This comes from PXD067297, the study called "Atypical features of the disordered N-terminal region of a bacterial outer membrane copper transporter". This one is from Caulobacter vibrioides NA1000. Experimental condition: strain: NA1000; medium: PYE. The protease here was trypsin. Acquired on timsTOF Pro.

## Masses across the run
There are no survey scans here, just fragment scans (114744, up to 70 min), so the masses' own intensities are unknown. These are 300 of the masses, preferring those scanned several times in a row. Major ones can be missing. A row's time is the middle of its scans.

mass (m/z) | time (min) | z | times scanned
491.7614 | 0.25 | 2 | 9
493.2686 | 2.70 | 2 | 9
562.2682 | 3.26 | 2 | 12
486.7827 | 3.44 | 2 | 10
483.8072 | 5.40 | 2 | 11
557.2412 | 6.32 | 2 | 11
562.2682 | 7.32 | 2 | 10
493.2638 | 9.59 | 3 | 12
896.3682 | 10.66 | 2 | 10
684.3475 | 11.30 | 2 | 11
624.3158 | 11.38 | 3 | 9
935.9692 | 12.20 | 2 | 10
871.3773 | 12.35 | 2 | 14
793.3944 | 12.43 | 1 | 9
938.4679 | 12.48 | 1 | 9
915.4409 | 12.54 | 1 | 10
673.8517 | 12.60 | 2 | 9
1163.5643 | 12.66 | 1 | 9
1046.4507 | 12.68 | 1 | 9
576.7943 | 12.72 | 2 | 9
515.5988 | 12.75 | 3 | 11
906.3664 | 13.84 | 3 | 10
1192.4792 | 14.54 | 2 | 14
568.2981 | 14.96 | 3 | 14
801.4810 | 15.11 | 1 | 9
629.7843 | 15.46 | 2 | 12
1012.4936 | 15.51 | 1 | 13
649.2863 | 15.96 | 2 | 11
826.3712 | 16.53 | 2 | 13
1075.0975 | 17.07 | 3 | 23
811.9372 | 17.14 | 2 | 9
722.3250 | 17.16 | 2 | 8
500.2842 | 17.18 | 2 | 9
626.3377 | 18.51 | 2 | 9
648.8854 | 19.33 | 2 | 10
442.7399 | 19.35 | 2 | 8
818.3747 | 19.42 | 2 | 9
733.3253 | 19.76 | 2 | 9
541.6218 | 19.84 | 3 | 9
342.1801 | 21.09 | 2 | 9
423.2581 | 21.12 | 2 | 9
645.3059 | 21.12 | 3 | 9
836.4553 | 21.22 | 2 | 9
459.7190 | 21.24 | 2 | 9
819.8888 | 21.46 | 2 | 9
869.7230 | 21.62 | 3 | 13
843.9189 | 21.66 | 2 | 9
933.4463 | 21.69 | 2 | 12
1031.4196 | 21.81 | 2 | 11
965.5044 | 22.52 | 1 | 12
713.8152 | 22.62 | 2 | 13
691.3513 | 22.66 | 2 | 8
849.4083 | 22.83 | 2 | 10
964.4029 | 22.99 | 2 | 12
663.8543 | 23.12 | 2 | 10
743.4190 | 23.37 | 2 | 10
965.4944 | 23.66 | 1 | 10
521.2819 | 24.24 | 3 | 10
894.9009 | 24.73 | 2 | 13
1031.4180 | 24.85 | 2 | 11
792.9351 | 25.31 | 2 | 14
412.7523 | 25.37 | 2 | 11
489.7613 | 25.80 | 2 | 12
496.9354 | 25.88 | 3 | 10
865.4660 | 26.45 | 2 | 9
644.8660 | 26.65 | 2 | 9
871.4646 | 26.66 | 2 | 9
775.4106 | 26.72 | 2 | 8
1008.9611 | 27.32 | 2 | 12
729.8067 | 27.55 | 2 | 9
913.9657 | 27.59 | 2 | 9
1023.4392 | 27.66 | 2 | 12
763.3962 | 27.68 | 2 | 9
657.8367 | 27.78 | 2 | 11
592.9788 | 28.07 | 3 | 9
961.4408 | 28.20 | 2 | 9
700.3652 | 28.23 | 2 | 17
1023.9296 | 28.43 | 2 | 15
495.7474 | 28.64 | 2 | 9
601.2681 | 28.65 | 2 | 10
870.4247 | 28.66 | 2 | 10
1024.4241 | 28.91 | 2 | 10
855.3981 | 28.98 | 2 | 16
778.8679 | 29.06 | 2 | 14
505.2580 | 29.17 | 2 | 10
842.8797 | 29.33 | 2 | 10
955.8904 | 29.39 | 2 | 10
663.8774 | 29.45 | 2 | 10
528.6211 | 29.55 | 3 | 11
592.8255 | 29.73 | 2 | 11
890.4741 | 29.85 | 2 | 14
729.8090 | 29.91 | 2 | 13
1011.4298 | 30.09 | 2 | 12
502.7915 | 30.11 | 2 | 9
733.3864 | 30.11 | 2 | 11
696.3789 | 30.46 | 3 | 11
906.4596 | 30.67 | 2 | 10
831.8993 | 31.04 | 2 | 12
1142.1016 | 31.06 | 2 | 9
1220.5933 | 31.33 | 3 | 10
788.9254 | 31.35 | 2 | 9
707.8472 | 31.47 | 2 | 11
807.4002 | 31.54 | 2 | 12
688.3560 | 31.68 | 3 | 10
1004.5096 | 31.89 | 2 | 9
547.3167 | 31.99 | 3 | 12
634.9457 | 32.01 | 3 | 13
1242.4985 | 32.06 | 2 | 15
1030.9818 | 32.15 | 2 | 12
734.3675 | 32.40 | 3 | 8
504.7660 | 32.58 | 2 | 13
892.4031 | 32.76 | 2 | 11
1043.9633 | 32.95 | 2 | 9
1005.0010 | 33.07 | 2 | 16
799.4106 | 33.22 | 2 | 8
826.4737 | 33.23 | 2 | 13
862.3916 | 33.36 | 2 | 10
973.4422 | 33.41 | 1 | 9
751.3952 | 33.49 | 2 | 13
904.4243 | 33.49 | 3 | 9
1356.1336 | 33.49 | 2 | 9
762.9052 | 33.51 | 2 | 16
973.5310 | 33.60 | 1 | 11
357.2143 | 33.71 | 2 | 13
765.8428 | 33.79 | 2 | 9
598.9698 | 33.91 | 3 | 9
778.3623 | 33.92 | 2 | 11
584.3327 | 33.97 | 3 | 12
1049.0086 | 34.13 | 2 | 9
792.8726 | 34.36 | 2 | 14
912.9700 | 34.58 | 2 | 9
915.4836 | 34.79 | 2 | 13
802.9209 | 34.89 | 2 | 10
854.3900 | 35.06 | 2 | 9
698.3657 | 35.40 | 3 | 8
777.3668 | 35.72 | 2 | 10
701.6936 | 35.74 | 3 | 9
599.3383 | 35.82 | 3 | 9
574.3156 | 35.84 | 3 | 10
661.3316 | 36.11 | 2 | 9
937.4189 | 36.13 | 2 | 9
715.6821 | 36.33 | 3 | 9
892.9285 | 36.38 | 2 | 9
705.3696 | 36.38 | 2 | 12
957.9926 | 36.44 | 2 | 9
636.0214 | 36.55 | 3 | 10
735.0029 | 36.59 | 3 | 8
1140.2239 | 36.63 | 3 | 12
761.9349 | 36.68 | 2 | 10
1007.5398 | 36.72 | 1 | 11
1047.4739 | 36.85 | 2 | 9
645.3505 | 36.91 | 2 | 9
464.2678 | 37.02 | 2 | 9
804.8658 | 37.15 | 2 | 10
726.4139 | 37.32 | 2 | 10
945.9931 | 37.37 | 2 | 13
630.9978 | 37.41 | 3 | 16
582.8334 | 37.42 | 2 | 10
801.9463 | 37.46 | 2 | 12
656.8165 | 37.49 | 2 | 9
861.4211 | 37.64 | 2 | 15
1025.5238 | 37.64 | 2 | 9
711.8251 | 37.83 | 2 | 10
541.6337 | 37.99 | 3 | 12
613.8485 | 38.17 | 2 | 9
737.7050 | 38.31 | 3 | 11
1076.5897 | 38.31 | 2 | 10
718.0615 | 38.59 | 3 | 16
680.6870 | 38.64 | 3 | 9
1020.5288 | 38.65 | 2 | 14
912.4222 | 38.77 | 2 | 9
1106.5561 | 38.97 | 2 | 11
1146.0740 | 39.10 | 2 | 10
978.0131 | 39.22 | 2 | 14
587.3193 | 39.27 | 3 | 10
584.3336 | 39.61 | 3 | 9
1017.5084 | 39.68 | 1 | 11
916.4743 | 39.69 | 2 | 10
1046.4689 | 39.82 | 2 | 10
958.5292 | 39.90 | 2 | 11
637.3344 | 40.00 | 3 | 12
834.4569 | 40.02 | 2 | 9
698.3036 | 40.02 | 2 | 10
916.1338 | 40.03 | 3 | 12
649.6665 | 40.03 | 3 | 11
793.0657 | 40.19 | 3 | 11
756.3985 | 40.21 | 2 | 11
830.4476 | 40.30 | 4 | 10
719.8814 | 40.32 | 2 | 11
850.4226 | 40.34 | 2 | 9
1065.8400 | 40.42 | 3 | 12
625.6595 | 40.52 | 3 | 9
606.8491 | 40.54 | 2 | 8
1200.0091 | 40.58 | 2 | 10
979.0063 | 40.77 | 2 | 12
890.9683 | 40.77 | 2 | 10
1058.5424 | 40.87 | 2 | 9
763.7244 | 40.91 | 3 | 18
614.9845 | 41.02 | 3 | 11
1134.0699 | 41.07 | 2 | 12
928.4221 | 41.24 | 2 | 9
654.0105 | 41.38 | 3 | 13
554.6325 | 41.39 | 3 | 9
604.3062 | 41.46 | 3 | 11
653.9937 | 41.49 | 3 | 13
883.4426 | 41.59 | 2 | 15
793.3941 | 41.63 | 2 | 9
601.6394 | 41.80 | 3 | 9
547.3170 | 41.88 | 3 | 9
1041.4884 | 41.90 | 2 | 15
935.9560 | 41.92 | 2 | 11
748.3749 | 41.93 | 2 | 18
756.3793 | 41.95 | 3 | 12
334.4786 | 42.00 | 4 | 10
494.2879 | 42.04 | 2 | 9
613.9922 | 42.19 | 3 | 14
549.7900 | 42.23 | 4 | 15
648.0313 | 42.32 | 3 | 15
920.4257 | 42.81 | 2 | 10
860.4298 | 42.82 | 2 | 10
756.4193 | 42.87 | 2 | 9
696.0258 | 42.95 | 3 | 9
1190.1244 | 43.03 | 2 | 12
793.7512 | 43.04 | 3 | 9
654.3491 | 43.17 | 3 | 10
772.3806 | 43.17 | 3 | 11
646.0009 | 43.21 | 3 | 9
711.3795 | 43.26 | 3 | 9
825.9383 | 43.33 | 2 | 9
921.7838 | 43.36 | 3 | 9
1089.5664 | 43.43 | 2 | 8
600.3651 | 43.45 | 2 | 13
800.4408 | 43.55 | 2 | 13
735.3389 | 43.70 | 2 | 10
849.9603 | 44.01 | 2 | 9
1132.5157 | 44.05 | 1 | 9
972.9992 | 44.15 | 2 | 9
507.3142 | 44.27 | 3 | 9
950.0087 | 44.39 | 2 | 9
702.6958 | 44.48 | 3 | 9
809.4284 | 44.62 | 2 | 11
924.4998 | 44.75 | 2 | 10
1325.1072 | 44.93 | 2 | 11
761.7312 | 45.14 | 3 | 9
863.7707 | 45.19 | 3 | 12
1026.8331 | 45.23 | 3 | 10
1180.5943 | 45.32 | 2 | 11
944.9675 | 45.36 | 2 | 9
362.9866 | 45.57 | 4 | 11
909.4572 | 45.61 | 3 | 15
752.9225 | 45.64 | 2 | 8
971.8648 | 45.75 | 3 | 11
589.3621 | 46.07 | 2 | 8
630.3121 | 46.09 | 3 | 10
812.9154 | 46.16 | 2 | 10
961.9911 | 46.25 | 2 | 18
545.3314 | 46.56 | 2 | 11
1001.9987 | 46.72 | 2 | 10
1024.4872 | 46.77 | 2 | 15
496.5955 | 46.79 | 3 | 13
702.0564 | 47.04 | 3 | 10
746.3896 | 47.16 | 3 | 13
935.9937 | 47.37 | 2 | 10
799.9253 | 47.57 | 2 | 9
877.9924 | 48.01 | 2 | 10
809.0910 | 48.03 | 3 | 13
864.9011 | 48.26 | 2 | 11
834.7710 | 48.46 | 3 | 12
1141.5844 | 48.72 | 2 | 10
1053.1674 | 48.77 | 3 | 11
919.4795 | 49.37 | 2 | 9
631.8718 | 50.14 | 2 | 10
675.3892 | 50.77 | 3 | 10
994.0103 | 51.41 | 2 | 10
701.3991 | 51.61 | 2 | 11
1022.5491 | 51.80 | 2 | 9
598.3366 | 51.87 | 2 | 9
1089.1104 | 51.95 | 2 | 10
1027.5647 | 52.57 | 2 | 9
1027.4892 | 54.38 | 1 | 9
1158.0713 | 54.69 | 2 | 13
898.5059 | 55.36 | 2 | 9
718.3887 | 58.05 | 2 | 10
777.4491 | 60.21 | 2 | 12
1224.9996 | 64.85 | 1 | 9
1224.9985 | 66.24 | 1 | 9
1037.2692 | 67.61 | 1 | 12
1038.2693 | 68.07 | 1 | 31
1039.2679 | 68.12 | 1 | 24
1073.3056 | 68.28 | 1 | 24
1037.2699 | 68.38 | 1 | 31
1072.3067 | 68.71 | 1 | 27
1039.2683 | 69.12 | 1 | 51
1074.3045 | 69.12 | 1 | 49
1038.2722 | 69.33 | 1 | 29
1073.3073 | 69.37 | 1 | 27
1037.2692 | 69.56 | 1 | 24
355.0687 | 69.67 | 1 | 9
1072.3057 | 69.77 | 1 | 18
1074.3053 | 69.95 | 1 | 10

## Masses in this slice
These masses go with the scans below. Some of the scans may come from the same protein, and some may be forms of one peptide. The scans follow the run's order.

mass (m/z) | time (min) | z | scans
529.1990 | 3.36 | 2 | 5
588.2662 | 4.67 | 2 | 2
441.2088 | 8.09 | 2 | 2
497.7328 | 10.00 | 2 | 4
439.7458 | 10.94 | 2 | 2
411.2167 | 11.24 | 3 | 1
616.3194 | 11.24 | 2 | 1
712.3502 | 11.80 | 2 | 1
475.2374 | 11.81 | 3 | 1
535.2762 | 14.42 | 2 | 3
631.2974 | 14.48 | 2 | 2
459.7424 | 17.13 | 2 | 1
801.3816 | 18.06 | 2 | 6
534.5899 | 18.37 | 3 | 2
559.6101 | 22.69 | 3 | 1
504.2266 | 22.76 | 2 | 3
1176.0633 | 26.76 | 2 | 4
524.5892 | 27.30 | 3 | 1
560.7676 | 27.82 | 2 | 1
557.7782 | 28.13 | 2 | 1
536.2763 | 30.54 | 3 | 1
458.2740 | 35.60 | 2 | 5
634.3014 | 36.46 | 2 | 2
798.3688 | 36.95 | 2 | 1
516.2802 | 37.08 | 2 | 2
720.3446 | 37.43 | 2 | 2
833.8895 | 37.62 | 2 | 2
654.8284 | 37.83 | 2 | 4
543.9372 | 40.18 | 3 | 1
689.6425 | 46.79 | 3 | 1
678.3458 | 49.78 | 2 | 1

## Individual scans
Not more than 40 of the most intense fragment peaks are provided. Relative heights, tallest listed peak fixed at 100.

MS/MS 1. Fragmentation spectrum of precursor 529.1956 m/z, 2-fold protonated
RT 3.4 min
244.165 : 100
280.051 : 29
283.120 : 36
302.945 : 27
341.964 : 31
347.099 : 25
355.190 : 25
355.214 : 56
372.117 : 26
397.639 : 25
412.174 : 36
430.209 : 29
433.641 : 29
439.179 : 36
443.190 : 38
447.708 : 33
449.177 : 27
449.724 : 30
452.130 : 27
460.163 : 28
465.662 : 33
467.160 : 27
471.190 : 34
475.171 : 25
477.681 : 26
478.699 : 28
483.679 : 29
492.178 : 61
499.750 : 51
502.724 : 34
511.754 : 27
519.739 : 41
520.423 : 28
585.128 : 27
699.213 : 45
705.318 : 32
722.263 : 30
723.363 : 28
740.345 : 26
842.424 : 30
Candidate: none found

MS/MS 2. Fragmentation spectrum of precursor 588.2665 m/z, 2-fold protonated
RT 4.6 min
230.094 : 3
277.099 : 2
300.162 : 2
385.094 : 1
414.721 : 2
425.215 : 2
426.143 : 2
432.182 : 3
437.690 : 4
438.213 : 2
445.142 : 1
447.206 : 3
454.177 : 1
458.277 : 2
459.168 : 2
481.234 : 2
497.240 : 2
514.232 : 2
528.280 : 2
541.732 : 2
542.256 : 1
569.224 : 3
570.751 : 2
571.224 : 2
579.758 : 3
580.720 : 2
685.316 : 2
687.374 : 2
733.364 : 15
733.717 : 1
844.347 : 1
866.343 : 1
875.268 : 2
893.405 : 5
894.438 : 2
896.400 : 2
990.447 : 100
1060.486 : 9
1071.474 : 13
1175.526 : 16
Candidate: NAPC(+57.02)PC(+57.02)GSGKK
Confidence in the match: 0.90
Assignments:
mz,ion
733.364,y7
893.405,y8
447.206,y8++
990.447,y9
458.277,y5-H2O
426.143,b4-NH3
579.758,prec-NH3++
1175.526,prec
459.168,internal PC(+57.02)GSG

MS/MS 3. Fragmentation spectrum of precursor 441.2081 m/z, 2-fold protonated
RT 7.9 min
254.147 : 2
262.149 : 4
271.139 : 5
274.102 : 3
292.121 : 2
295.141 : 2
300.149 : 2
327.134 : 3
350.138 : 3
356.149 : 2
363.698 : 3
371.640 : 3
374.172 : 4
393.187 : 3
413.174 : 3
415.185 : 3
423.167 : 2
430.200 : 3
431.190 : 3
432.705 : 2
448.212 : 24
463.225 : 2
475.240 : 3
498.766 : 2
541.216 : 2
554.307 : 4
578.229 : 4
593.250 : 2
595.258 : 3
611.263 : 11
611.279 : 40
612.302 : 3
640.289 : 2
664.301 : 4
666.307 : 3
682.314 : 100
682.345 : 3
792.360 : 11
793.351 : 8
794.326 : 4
Candidate: AQAYGESR
Confidence in the match: 0.99
Assignments:
mz,ion
262.149,y2
448.212,y4
611.279,y5
682.314,y6
271.139,b3
430.200,y4-H2O
431.190,y4-NH3
664.301,y6-H2O
792.360,y7-H2O
793.351,y7-NH3
274.102,internal GES

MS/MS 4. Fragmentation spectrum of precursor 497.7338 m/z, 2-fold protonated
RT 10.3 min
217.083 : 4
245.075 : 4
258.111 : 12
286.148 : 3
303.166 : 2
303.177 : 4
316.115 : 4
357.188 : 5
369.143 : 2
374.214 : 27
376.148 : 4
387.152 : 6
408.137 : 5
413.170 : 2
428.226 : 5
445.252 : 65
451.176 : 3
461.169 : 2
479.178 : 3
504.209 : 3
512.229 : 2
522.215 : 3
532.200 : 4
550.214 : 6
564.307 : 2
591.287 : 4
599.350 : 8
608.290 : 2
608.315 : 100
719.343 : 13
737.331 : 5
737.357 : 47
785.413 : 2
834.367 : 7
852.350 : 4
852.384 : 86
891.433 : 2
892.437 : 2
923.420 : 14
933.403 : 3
Candidate: AADEYAAQR
Confidence in the match: 0.99
Assignments:
mz,ion
303.177,y2
374.214,y3
445.252,y4
608.315,y5
737.357,y6
852.384,y7
923.420,y8
258.111,b3
387.152,b4
550.214,b5
286.148,y2-NH3
357.188,y3-NH3
428.226,y4-NH3
591.287,y5-NH3
719.343,y6-H2O
834.367,y7-H2O
369.143,b4-H2O
532.200,b5-H2O
522.215,a5
217.083,internal DE-CO
245.075,internal DE
316.115,internal ADE
408.137,internal DEY
479.178,internal ADEY

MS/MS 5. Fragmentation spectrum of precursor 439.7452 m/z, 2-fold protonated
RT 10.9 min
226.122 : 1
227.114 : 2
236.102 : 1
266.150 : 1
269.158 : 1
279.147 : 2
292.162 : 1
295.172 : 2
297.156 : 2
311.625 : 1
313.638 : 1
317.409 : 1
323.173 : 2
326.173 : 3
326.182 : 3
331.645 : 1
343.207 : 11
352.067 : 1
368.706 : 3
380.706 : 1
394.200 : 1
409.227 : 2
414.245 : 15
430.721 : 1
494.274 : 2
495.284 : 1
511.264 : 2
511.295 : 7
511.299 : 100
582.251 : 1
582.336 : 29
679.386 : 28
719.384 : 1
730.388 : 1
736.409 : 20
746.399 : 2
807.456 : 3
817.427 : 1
Candidate: AAGPAPAPAR
Confidence in the match: 0.99
Assignments:
mz,ion
343.207,y3
414.245,y4
511.299,y5
582.336,y6
679.386,y7
736.409,y8
368.706,y8++
807.456,y9
297.156,b4
326.182,y3-NH3
494.274,y5-NH3
719.384,y8-NH3
279.147,b4-H2O
269.158,a4
266.150,internal PAP
323.173,internal GPAP

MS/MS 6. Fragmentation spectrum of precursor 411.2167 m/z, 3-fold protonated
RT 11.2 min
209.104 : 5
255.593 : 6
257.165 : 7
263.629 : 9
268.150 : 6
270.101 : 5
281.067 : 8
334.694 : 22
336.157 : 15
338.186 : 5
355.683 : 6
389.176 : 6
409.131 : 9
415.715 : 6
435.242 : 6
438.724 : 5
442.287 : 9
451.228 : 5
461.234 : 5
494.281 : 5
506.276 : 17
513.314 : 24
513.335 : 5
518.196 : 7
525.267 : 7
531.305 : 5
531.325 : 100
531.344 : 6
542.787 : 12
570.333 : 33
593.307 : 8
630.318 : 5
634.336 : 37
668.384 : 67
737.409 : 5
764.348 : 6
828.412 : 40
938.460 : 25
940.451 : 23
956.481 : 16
Candidate: FKQC(+57.02)HGSLVR
Confidence in the match: 0.99
Assignments:
mz,ion
531.325,y5
668.384,y6
334.694,y6++
828.412,y7
956.481,y8
542.787,y9++
513.314,y5-H2O
938.460,y8-H2O
940.451,b8-H2O

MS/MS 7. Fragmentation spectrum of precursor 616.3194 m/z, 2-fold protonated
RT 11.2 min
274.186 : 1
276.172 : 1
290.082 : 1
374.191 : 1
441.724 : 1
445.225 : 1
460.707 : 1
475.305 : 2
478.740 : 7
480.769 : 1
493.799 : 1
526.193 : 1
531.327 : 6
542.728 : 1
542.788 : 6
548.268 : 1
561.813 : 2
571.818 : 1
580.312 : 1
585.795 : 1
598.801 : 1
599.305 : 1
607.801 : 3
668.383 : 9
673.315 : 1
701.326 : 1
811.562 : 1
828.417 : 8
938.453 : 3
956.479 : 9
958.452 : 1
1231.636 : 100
Same neutral mass as scan 6, at another charge and at about the same time. The peaks in common include that scan's y5, y6, y7, y8 and y9++.
Candidate: FKQC(+57.02)HGSLVR
Confidence in the match: 0.99
Assignments:
mz,ion
274.186,y2
531.327,y5
668.383,y6
828.417,y7
956.479,y8
478.740,y8++
542.788,y9++
276.172,b2
701.326,b5
958.452,b8
938.453,y8-H2O
607.801,prec-NH3++
1231.636,prec

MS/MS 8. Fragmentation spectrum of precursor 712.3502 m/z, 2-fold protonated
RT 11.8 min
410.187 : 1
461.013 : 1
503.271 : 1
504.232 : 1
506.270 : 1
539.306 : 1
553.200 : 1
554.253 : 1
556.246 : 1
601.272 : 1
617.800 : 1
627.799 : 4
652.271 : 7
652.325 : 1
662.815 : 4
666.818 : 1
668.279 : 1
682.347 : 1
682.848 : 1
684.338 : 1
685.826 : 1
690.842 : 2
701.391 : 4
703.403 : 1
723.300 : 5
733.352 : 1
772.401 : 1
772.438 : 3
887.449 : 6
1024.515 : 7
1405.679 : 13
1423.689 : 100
Candidate: VANDHDAPVTSAAR
Confidence in the match: 0.90
Assignments:
mz,ion
701.391,y7
772.438,y8
887.449,y9
1024.515,y10
662.815,y13++
652.271,b6
723.300,b7
554.253,b11++
1423.689,prec

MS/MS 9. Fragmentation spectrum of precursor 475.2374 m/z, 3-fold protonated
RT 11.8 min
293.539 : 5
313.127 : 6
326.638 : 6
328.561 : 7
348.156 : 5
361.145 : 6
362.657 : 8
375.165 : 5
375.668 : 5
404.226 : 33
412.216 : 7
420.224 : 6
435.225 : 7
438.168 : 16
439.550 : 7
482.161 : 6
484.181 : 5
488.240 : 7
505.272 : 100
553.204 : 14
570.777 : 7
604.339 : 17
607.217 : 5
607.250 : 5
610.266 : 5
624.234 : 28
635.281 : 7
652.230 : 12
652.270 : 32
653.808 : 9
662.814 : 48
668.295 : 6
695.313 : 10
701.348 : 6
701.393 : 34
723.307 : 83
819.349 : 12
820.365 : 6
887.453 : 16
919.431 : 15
Same neutral mass as scan 8, in a different charge state and at about the same time. The peaks in common include that scan's b6, b7, y7, y9 and y13++.
Candidate: VANDHDAPVTSAAR
Confidence in the match: 0.99
Assignments:
mz,ion
404.226,y4
505.272,y5
604.339,y6
701.393,y7
887.453,y9
662.814,y13++
652.270,b6
326.638,b6++
723.307,b7
820.365,b8
919.431,b9
488.240,y5-NH3
435.225,y9-H2O++
653.808,y13-H2O++
695.313,a7
482.161,internal NDHD

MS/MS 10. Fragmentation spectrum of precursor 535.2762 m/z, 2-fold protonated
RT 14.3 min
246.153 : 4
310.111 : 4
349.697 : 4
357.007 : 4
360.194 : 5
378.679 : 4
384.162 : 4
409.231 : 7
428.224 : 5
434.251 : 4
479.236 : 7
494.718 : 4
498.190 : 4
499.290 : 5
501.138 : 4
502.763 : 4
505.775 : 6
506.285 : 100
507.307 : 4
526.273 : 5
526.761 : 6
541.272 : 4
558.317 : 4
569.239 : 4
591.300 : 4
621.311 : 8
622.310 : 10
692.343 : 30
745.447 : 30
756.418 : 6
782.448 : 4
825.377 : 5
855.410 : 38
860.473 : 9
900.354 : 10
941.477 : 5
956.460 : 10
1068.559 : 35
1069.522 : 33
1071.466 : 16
Candidate: ITYADPPHR
Confidence in the match: 0.99
Assignments:
mz,ion
409.231,y3
506.285,y4
621.311,y5
692.343,y6
855.410,y7
956.460,y8
360.194,b3-H2O
526.273,prec-H2O++
526.761,prec-NH3++

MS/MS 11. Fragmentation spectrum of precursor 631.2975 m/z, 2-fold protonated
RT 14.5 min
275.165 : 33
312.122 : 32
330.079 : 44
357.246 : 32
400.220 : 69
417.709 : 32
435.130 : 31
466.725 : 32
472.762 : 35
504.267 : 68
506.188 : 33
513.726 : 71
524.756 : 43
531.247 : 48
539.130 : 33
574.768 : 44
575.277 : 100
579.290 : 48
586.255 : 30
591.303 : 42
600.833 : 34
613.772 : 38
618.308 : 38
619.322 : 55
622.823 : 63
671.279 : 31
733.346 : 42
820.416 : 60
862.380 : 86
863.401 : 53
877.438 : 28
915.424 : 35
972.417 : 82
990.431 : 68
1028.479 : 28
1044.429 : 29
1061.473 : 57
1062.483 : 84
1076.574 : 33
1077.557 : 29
Candidate: SLAQEDNVEEK
Confidence in the match: 0.99
Assignments:
mz,ion
504.267,y4
618.308,y5
733.346,y6
862.380,y7
990.431,y8
1061.473,y9
531.247,y9++
400.220,b4
972.417,y8-H2O
1044.429,y9-NH3

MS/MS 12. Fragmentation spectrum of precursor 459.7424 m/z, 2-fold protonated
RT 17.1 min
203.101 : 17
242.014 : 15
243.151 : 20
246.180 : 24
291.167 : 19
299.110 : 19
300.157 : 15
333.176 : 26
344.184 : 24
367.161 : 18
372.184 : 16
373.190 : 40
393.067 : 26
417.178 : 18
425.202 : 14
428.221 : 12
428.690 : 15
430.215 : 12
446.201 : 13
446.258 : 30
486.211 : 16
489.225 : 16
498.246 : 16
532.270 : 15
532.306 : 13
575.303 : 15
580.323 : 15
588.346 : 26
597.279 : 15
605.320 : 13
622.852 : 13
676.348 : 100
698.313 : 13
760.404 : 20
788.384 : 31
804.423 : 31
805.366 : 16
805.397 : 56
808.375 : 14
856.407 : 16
Candidate: LETEIADK
Confidence in the match: 0.99
Assignments:
mz,ion
333.176,y3
446.258,y4
575.303,y5
676.348,y6
805.397,y7
344.184,b3
300.157,internal IAD

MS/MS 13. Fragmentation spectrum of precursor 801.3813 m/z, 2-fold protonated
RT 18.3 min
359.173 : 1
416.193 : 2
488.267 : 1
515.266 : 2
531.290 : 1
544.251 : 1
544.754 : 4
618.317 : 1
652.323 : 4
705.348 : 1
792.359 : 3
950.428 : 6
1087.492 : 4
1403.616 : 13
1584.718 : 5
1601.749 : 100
Candidate: VVC(+57.02)GVHNMSSVEAGR
Confidence in the match: 0.99
Assignments:
mz,ion
531.290,y5
618.317,y6
705.348,y7
950.428,y9
1087.492,y10
544.251,y10++
1403.616,y13
359.173,b3
416.193,b4
515.266,b5
652.323,b6
792.359,prec-H2O++
1601.749,prec

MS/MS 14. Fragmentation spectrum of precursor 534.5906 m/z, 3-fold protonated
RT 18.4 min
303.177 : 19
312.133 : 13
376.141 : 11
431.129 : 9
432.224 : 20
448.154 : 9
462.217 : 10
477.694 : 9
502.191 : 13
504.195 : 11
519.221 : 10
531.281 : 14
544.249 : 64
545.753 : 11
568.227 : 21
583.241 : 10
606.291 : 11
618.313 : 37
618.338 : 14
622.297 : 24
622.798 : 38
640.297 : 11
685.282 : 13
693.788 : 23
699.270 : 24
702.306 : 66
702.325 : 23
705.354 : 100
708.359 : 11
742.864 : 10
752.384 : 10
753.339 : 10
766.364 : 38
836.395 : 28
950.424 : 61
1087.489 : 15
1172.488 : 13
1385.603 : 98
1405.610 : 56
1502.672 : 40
Same neutral mass as scan 13, in a different charge state and at about the same time. Shared peaks include scan 13's y5, y6, y7, y9, y10 and y10++.
Candidate: VVC(+57.02)GVHNMSSVEAGR
Confidence in the match: 0.99
Assignments:
mz,ion
303.177,y3
432.224,y4
531.281,y5
618.313,y6
705.354,y7
836.395,y8
950.424,y9
1087.489,y10
544.249,y10++
622.297,y12++
702.306,y13++
1502.672,y14
766.364,b7
1385.603,y13-H2O
693.788,y13-NH3++

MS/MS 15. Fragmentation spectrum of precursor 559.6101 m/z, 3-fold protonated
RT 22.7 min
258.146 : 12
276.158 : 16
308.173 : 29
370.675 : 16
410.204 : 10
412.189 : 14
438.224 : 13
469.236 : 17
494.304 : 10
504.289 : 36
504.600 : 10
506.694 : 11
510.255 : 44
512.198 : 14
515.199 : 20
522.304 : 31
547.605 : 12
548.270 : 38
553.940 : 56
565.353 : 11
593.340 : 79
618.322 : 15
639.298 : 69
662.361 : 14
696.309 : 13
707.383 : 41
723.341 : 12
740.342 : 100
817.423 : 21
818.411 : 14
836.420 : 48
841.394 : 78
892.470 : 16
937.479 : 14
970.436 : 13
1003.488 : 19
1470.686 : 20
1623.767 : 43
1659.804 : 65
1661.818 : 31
Candidate: GLHTLANETTEAYEK
Confidence in the match: 0.99
Assignments:
mz,ion
276.158,y2
510.255,y4
639.298,y5
740.342,y6
370.675,y6++
841.394,y7
970.436,y8
308.173,b3
522.304,b5
593.340,b6
707.383,b7
836.420,b8
937.479,b9
469.236,b9++
258.146,y2-H2O
412.189,y7-H2O++
504.289,b5-H2O
818.411,b8-H2O
410.204,b8-NH3++
553.940,prec-NH3+++

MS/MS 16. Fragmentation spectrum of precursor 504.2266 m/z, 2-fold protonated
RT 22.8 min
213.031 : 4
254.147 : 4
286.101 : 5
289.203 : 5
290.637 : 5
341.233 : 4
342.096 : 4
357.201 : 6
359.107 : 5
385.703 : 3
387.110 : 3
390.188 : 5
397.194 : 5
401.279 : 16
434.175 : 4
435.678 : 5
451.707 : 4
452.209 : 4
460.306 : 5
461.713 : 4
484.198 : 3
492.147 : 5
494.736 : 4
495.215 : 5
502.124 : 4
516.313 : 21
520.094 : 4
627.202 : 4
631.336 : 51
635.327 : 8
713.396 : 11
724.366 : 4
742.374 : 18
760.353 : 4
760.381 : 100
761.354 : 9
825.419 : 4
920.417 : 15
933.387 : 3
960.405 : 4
Candidate: SC(+57.02)EDDLLR
Confidence in the match: 0.99
Assignments:
mz,ion
516.313,y4
631.336,y5
760.381,y6
920.417,y7
492.147,b4
742.374,y6-H2O
451.707,y7-H2O++
359.107,b3-H2O
495.215,prec-H2O++
452.209,y7-H2O++ M+1

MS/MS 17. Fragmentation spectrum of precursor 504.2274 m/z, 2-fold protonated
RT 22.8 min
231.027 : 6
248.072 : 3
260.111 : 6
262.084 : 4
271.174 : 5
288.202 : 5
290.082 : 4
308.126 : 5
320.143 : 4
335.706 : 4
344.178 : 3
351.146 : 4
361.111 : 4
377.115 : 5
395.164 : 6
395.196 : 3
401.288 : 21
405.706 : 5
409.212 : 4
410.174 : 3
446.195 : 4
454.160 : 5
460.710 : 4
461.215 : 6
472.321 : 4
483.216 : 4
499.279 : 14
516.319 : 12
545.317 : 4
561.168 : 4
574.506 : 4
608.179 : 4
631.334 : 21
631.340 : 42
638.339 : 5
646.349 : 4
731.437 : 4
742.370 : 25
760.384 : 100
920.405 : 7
The same precursor as scan 16 and at about the same time. Recurring here: that scan's y4, y5, y6 and y7.
Candidate: SC(+57.02)EDDLLR
Confidence in the match: 0.99
Assignments:
mz,ion
288.202,y2
401.288,y3
516.319,y4
631.340,y5
760.384,y6
920.405,y7
460.710,y7++
248.072,b2
377.115,b3
271.174,y2-NH3
499.279,y4-NH3
742.370,y6-H2O
262.084,internal C(+57.02)E-CO
290.082,internal C(+57.02)E

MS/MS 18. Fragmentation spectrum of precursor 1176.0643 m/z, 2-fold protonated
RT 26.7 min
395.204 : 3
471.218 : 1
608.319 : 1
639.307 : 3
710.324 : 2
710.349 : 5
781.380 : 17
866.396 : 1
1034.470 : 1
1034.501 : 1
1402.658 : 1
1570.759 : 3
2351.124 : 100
Candidate: not identified

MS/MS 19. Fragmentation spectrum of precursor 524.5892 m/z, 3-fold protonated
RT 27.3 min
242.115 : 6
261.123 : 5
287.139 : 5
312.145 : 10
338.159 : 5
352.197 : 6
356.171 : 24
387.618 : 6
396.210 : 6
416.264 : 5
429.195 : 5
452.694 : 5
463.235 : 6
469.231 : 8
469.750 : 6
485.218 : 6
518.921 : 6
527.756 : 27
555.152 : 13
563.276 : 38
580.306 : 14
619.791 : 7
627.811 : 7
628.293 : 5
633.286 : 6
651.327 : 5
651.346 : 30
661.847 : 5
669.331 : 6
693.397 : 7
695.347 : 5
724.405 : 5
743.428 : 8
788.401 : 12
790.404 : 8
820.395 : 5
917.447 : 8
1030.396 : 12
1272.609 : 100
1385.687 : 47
Candidate: DAIFAHEHALYER
Confidence in the match: 0.99
Assignments:
mz,ion
580.306,y4
651.346,y5
788.401,y6
917.447,y7
527.756,y8++
563.276,y9++
1272.609,y10
1385.687,y11
628.293,y10-NH3++
518.921,prec-NH3+++
356.171,internal FAH

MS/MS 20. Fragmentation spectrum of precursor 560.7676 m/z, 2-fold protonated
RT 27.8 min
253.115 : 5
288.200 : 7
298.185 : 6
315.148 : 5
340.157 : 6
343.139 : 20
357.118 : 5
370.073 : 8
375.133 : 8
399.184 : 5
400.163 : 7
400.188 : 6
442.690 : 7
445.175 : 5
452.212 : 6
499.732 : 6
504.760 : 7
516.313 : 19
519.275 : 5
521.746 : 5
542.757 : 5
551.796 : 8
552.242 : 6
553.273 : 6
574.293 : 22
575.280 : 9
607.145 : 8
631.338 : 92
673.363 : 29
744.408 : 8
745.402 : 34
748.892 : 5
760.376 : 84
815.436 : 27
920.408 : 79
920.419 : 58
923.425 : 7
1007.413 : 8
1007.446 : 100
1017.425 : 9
Against scan 17, the neutral mass is about 113.08 Da heavier. Recurring here: that scan's y2, y4, y5, y6 and y7.
Candidate: LSC(+57.02)EDDLLR
Confidence in the match: 0.99
Assignments:
mz,ion
288.200,y2
516.313,y4
631.338,y5
760.376,y6
920.419,y7
1007.446,y8
343.139,b3-H2O

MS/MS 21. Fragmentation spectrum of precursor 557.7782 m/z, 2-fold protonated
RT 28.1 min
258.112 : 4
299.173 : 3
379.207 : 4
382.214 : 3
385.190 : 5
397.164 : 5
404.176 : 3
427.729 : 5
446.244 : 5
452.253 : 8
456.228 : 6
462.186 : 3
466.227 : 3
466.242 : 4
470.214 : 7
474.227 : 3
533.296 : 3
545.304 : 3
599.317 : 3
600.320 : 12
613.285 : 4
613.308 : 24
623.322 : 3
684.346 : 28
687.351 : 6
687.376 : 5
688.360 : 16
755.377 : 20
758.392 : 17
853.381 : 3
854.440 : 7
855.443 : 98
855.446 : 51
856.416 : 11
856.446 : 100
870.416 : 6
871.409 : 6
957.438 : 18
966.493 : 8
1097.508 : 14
Candidate: no confident match

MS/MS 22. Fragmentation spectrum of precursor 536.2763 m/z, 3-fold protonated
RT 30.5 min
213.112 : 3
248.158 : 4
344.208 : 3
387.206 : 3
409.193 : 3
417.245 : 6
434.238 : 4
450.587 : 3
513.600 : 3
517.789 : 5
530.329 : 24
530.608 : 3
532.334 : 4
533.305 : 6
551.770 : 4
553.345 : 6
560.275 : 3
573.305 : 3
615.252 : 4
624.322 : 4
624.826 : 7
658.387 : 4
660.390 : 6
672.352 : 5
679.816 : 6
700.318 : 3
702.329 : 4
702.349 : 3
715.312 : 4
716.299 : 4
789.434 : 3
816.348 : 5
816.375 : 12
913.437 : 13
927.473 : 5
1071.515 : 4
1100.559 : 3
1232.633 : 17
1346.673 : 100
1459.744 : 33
Candidate: FINAERDEVVWTK
Confidence in the match: 0.99
Assignments:
mz,ion
248.158,y2
434.238,y3
533.305,y4
1232.633,y10
1346.673,y11
1459.744,y12
530.608,prec-NH3+++

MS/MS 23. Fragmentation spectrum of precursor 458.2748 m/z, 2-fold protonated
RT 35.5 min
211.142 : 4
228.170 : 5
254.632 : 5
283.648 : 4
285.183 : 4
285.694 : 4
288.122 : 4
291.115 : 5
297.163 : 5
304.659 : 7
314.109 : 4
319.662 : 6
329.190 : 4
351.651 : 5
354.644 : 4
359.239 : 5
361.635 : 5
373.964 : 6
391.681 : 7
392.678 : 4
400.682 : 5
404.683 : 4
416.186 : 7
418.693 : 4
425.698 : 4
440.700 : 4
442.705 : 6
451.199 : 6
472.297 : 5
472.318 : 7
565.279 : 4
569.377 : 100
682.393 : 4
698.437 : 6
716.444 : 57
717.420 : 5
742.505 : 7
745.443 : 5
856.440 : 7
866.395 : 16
Candidate: AQFPILAR
Confidence in the match: 0.98
Assignments:
mz,ion
359.239,y3
472.318,y4
569.377,y5
716.444,y6
211.142,internal PI

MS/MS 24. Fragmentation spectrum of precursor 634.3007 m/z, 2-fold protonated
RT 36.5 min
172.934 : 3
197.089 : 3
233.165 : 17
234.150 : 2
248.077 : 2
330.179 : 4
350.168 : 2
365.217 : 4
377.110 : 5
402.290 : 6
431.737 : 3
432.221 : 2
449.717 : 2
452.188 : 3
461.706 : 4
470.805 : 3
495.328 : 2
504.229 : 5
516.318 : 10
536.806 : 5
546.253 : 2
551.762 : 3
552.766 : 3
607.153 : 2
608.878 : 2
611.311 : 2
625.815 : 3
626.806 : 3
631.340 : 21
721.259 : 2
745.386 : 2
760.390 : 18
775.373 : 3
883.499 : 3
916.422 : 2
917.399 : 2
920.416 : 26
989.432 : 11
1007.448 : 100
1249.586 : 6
Relative to scan 20, this peptide measures about 147.07 Da heavier. Shared peaks include that scan's y4, y5, y6, y7 and y8.
Candidate: FLSC(+57.02)EDDLLR
Confidence in the match: 0.99
Assignments:
mz,ion
516.318,y4
631.340,y5
760.390,y6
920.416,y7
1007.448,y8
504.229,y8++
989.432,y8-H2O
551.762,y9-H2O++
330.179,b3-H2O
233.165,a2

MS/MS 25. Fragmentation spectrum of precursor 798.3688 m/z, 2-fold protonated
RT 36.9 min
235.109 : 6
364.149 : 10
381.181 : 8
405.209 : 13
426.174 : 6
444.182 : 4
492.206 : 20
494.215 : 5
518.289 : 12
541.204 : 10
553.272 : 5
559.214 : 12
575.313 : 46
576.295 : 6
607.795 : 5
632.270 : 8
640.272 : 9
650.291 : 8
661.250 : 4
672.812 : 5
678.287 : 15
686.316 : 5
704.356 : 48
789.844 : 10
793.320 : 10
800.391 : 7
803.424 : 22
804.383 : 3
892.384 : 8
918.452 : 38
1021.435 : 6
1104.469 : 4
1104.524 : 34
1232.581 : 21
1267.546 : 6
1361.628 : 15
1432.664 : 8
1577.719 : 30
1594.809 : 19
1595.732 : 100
Candidate: YAEQWDVEGLTER
Confidence in the match: 0.99
Assignments:
mz,ion
405.209,y3
518.289,y4
575.313,y5
704.356,y6
803.424,y7
918.452,y8
1104.524,y9
1232.581,y10
1361.628,y11
1432.664,y12
235.109,b2
364.149,b3
492.206,b4
678.287,b5
793.320,b6
892.384,b7
1021.435,b8
607.795,y10-H2O++
672.812,y11-NH3++
661.250,b5-NH3
650.291,a5
789.844,prec-NH3++
1595.732,prec
559.214,internal EQWD

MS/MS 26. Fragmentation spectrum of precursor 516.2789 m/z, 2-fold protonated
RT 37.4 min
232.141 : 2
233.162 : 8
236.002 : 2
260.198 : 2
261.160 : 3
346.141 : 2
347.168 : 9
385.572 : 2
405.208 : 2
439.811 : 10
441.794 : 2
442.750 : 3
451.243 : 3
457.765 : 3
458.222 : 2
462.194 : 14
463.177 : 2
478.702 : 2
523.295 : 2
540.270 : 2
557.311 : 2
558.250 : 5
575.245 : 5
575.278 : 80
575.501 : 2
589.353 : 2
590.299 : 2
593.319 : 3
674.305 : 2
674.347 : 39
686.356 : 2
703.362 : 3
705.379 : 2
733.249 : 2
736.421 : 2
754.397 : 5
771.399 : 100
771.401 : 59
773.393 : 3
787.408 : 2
Candidate: FIPVLDDGR
Confidence in the match: 0.99
Assignments:
mz,ion
232.141,y2
347.168,y3
462.194,y4
575.278,y5
674.347,y6
771.399,y7
442.750,y8++
261.160,b2
558.250,y5-NH3
233.162,a2
540.270,internal PVLDD

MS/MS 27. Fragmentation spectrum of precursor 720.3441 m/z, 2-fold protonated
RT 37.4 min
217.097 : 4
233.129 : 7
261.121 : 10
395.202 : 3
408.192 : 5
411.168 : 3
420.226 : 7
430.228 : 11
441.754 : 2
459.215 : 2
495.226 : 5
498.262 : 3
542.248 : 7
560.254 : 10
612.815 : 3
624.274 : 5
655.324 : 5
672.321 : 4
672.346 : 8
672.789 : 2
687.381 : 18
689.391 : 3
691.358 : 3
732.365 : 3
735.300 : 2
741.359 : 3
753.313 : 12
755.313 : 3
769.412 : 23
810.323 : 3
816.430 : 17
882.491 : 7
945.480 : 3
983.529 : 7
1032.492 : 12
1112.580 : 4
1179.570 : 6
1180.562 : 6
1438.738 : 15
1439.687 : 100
Candidate: PYFSEEGPIC(+57.02)IK
Confidence in the match: 0.99
Assignments:
mz,ion
420.226,y3
687.381,y6
816.430,y7
945.480,y8
1032.492,y9
1179.570,y10
261.121,b2
408.192,b3
495.226,b4
624.274,b5
753.313,b6
810.323,b7
735.300,b6-H2O
233.129,a2
1439.687,prec

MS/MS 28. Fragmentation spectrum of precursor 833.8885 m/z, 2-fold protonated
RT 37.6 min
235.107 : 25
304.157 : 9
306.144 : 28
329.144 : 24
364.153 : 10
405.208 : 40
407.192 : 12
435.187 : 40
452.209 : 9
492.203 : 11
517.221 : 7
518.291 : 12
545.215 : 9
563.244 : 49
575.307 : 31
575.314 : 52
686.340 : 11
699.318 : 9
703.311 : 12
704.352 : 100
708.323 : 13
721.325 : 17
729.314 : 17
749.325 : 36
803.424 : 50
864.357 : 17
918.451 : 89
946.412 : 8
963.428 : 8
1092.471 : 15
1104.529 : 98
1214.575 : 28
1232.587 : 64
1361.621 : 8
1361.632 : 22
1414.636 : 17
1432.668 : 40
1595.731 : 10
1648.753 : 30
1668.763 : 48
Relative to scan 25, the neutral mass is about 71.04 Da heavier. The peaks in common include scan 25's y5, y6, y7, y8, y9, y10, y11 and y12. Shifted by that mass: scan 25's b2 to 306.144 (b3 here), b3 to 435.187 (b4 here), b4 to 563.244 (b5 here), b5 to 749.325 (b6 here), b6 to 864.357 (b7 here).
Candidate: AYAEQWDVEGLTER
Confidence in the match: 0.99
Assignments:
mz,ion
304.157,y2
405.208,y3
518.291,y4
575.314,y5
704.352,y6
803.424,y7
918.451,y8
1104.529,y9
1232.587,y10
1361.632,y11
1432.668,y12
1595.731,y13
235.107,b2
306.144,b3
435.187,b4
563.244,b5
749.325,b6
864.357,b7
963.428,b8
1092.471,b9
686.340,y6-H2O
1214.575,y10-H2O
708.323,y12-NH3++
407.192,a4
721.325,a6
329.144,internal AEQ

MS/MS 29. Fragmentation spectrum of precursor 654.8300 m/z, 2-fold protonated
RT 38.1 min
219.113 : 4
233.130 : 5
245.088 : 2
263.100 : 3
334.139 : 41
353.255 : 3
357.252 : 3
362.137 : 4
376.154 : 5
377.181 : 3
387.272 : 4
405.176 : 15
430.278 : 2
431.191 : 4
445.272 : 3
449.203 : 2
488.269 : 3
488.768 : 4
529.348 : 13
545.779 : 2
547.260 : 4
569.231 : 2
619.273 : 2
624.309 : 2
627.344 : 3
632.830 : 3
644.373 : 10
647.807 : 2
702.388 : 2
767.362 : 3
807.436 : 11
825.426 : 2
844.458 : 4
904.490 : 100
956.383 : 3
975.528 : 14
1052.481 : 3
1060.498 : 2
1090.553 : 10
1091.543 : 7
Candidate: AFDAPYDVAAIR
Confidence in the match: 0.99
Assignments:
mz,ion
430.278,y4
529.348,y5
644.373,y6
807.436,y7
904.490,y8
975.528,y9
488.269,y9++
1090.553,y10
545.779,y10++
219.113,b2
334.139,b3
405.176,b4
627.344,y6-NH3
377.181,a4
431.191,internal FDAP
449.203,internal YDVA

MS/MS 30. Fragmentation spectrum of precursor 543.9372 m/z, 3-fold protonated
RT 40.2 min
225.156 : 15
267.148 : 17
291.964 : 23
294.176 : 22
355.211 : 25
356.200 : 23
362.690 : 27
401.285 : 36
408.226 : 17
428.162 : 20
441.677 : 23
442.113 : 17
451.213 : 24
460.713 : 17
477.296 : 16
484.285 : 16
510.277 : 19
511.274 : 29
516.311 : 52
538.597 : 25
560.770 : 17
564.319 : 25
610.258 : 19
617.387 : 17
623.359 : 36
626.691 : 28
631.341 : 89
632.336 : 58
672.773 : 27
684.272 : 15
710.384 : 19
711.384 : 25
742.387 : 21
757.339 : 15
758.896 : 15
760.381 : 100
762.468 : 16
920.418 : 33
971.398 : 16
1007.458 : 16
Relative to scan 24, the neutral mass is about 362.20 Da heavier. The peaks in common include that scan's y4, y5, y6, y7 and y8.
Candidate: SKFFLSC(+57.02)EDDLLR
Confidence in the match: 0.99
Assignments:
mz,ion
401.285,y3
516.311,y4
631.341,y5
760.381,y6
920.418,y7
460.713,y7++
1007.458,y8
560.770,y9++
510.277,b4
623.359,b5
710.384,b6
742.387,y6-H2O
408.226,internal FFL

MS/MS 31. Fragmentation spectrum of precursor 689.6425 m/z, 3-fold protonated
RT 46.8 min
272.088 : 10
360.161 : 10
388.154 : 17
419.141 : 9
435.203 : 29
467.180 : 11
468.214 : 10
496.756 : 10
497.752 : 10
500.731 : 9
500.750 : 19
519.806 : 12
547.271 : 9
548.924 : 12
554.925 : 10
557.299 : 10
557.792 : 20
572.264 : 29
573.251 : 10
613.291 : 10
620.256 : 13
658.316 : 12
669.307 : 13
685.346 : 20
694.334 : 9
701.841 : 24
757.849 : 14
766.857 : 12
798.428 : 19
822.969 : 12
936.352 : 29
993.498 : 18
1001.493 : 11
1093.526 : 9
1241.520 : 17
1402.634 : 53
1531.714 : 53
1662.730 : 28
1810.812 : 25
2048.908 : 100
Candidate: QEFMESSDLSDIIHEMR
Confidence in the match: 0.99
Assignments:
mz,ion
435.203,y3
572.264,y4
685.346,y5
798.428,y6
500.750,y8++
557.299,y9++
658.316,y11++
701.841,y12++
1531.714,y13
1662.730,y14
554.925,y14+++
757.849,y13-NH3++
388.154,b3-NH3
936.352,b8-H2O
419.141,internal ESSD

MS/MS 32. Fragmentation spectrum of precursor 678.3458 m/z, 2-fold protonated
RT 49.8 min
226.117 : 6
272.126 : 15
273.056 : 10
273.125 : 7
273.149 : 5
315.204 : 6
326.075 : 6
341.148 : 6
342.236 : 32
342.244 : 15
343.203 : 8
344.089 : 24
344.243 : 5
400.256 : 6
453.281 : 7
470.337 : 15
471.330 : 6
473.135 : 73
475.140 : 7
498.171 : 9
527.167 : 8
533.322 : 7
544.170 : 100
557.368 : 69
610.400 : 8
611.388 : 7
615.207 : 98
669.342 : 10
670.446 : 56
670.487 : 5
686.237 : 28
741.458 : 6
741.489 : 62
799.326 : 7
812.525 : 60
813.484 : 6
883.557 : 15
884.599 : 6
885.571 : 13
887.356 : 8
Candidate: C(+39.99)EAEAAALSKPLL
Confidence in the match: 0.75
Assignments:
mz,ion
342.236,y3
470.337,y4
557.368,y5
670.446,y6
741.489,y7
812.525,y8
883.557,y9
273.056,b2
344.089,b3
473.135,b4
544.170,b5
615.207,b6
686.237,b7
799.326,b8
533.322,y11-H2O++
326.075,b3-H2O
669.342,prec-H2O++
272.126,internal AEA
400.256,internal ALSK

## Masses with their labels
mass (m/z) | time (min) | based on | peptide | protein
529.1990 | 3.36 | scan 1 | unassigned | -
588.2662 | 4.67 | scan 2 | NAPC(+57.02)PC(+57.02)GSGKK | secA
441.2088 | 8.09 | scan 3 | AQAYGESR | Acid phosphatase (A0A0H3C548)
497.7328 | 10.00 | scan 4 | AADEYAAQR | secA
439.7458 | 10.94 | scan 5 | AAGPAPAPAR | Acid phosphatase (A0A0H3C548)
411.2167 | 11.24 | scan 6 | FKQC(+57.02)HGSLVR | secA
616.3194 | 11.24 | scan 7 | FKQC(+57.02)HGSLVR | secA
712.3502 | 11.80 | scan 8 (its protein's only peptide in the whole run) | VANDHDAPVTSAAR | Uncharacterized protein (A0A0H3C8T3) (rests on one peptide)
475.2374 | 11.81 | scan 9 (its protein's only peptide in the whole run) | VANDHDAPVTSAAR | Uncharacterized protein (A0A0H3C8T3) (rests on one peptide)
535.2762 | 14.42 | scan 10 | ITYADPPHR | Cysteine desulfurase (A0A0H3CAQ0)
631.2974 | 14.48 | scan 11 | SLAQEDNVEEK | Acid phosphatase (A0A0H3C548)
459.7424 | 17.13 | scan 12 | LETEIADK | secA
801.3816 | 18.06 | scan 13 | VVC(+57.02)GVHNMSSVEAGR | Acid phosphatase (A0A0H3C548)
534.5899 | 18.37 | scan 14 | VVC(+57.02)GVHNMSSVEAGR | Acid phosphatase (A0A0H3C548)
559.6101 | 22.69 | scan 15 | GLHTLANETTEAYEK | Cysteine desulfurase (A0A0H3CAQ0)
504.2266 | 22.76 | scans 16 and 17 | SC(+57.02)EDDLLR | secA
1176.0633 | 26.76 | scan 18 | unassigned | -
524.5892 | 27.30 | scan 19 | DAIFAHEHALYER | Cysteine desulfurase (A0A0H3CAQ0)
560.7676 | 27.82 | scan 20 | LSC(+57.02)EDDLLR | secA
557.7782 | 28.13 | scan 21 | unassigned | -
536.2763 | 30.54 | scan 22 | FINAERDEVVWTK | Cysteine desulfurase (A0A0H3CAQ0)
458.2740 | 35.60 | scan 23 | AQFPILAR | Cysteine desulfurase (A0A0H3CAQ0)
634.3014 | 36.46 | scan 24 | FLSC(+57.02)EDDLLR | secA
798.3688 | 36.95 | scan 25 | YAEQWDVEGLTER | secA
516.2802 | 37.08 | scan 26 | FIPVLDDGR | Cysteine desulfurase (A0A0H3CAQ0)
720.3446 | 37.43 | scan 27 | PYFSEEGPIC(+57.02)IK | Acid phosphatase (A0A0H3C548)
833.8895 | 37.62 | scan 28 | AYAEQWDVEGLTER | secA
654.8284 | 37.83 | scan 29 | AFDAPYDVAAIR | Cysteine desulfurase (A0A0H3CAQ0)
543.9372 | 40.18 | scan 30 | SKFFLSC(+57.02)EDDLLR | secA
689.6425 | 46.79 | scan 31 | QEFMESSDLSDIIHEMR | secA
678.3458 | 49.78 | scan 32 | C(+39.99)EAEAAALSKPLL (uncertain) | Acid phosphatase (A0A0H3C548), if the peptide is right

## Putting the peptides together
- Scans 2, 4, 6, 7, 12, 16, 17, 20, 24, 25, 28, 30 and 31: 11 peptides of Protein translocase subunit SecA (secA, B8H392). These scans cover residues 549-556, 596-608, 676-692, 708-721, 753-761 and 903-923 of its 923 residues.
- Scans 3, 5, 11, 13, 14 and 27: 5 peptides of Acid phosphatase (CCNA_00363, A0A0H3C548). These scans cover residues 72-82, 130-141, 182-204 and 236-245 of its 258 residues. Scan 32 may belong here too.
- Scans 10, 15, 19, 22, 23, 26 and 29: 7 peptides of Cysteine desulfurase (CCNA_01936, A0A0H3CAQ0). These scans cover residues 2-21, 61-75, 83-95, 145-153, 266-274 and 301-313 of its 408 residues.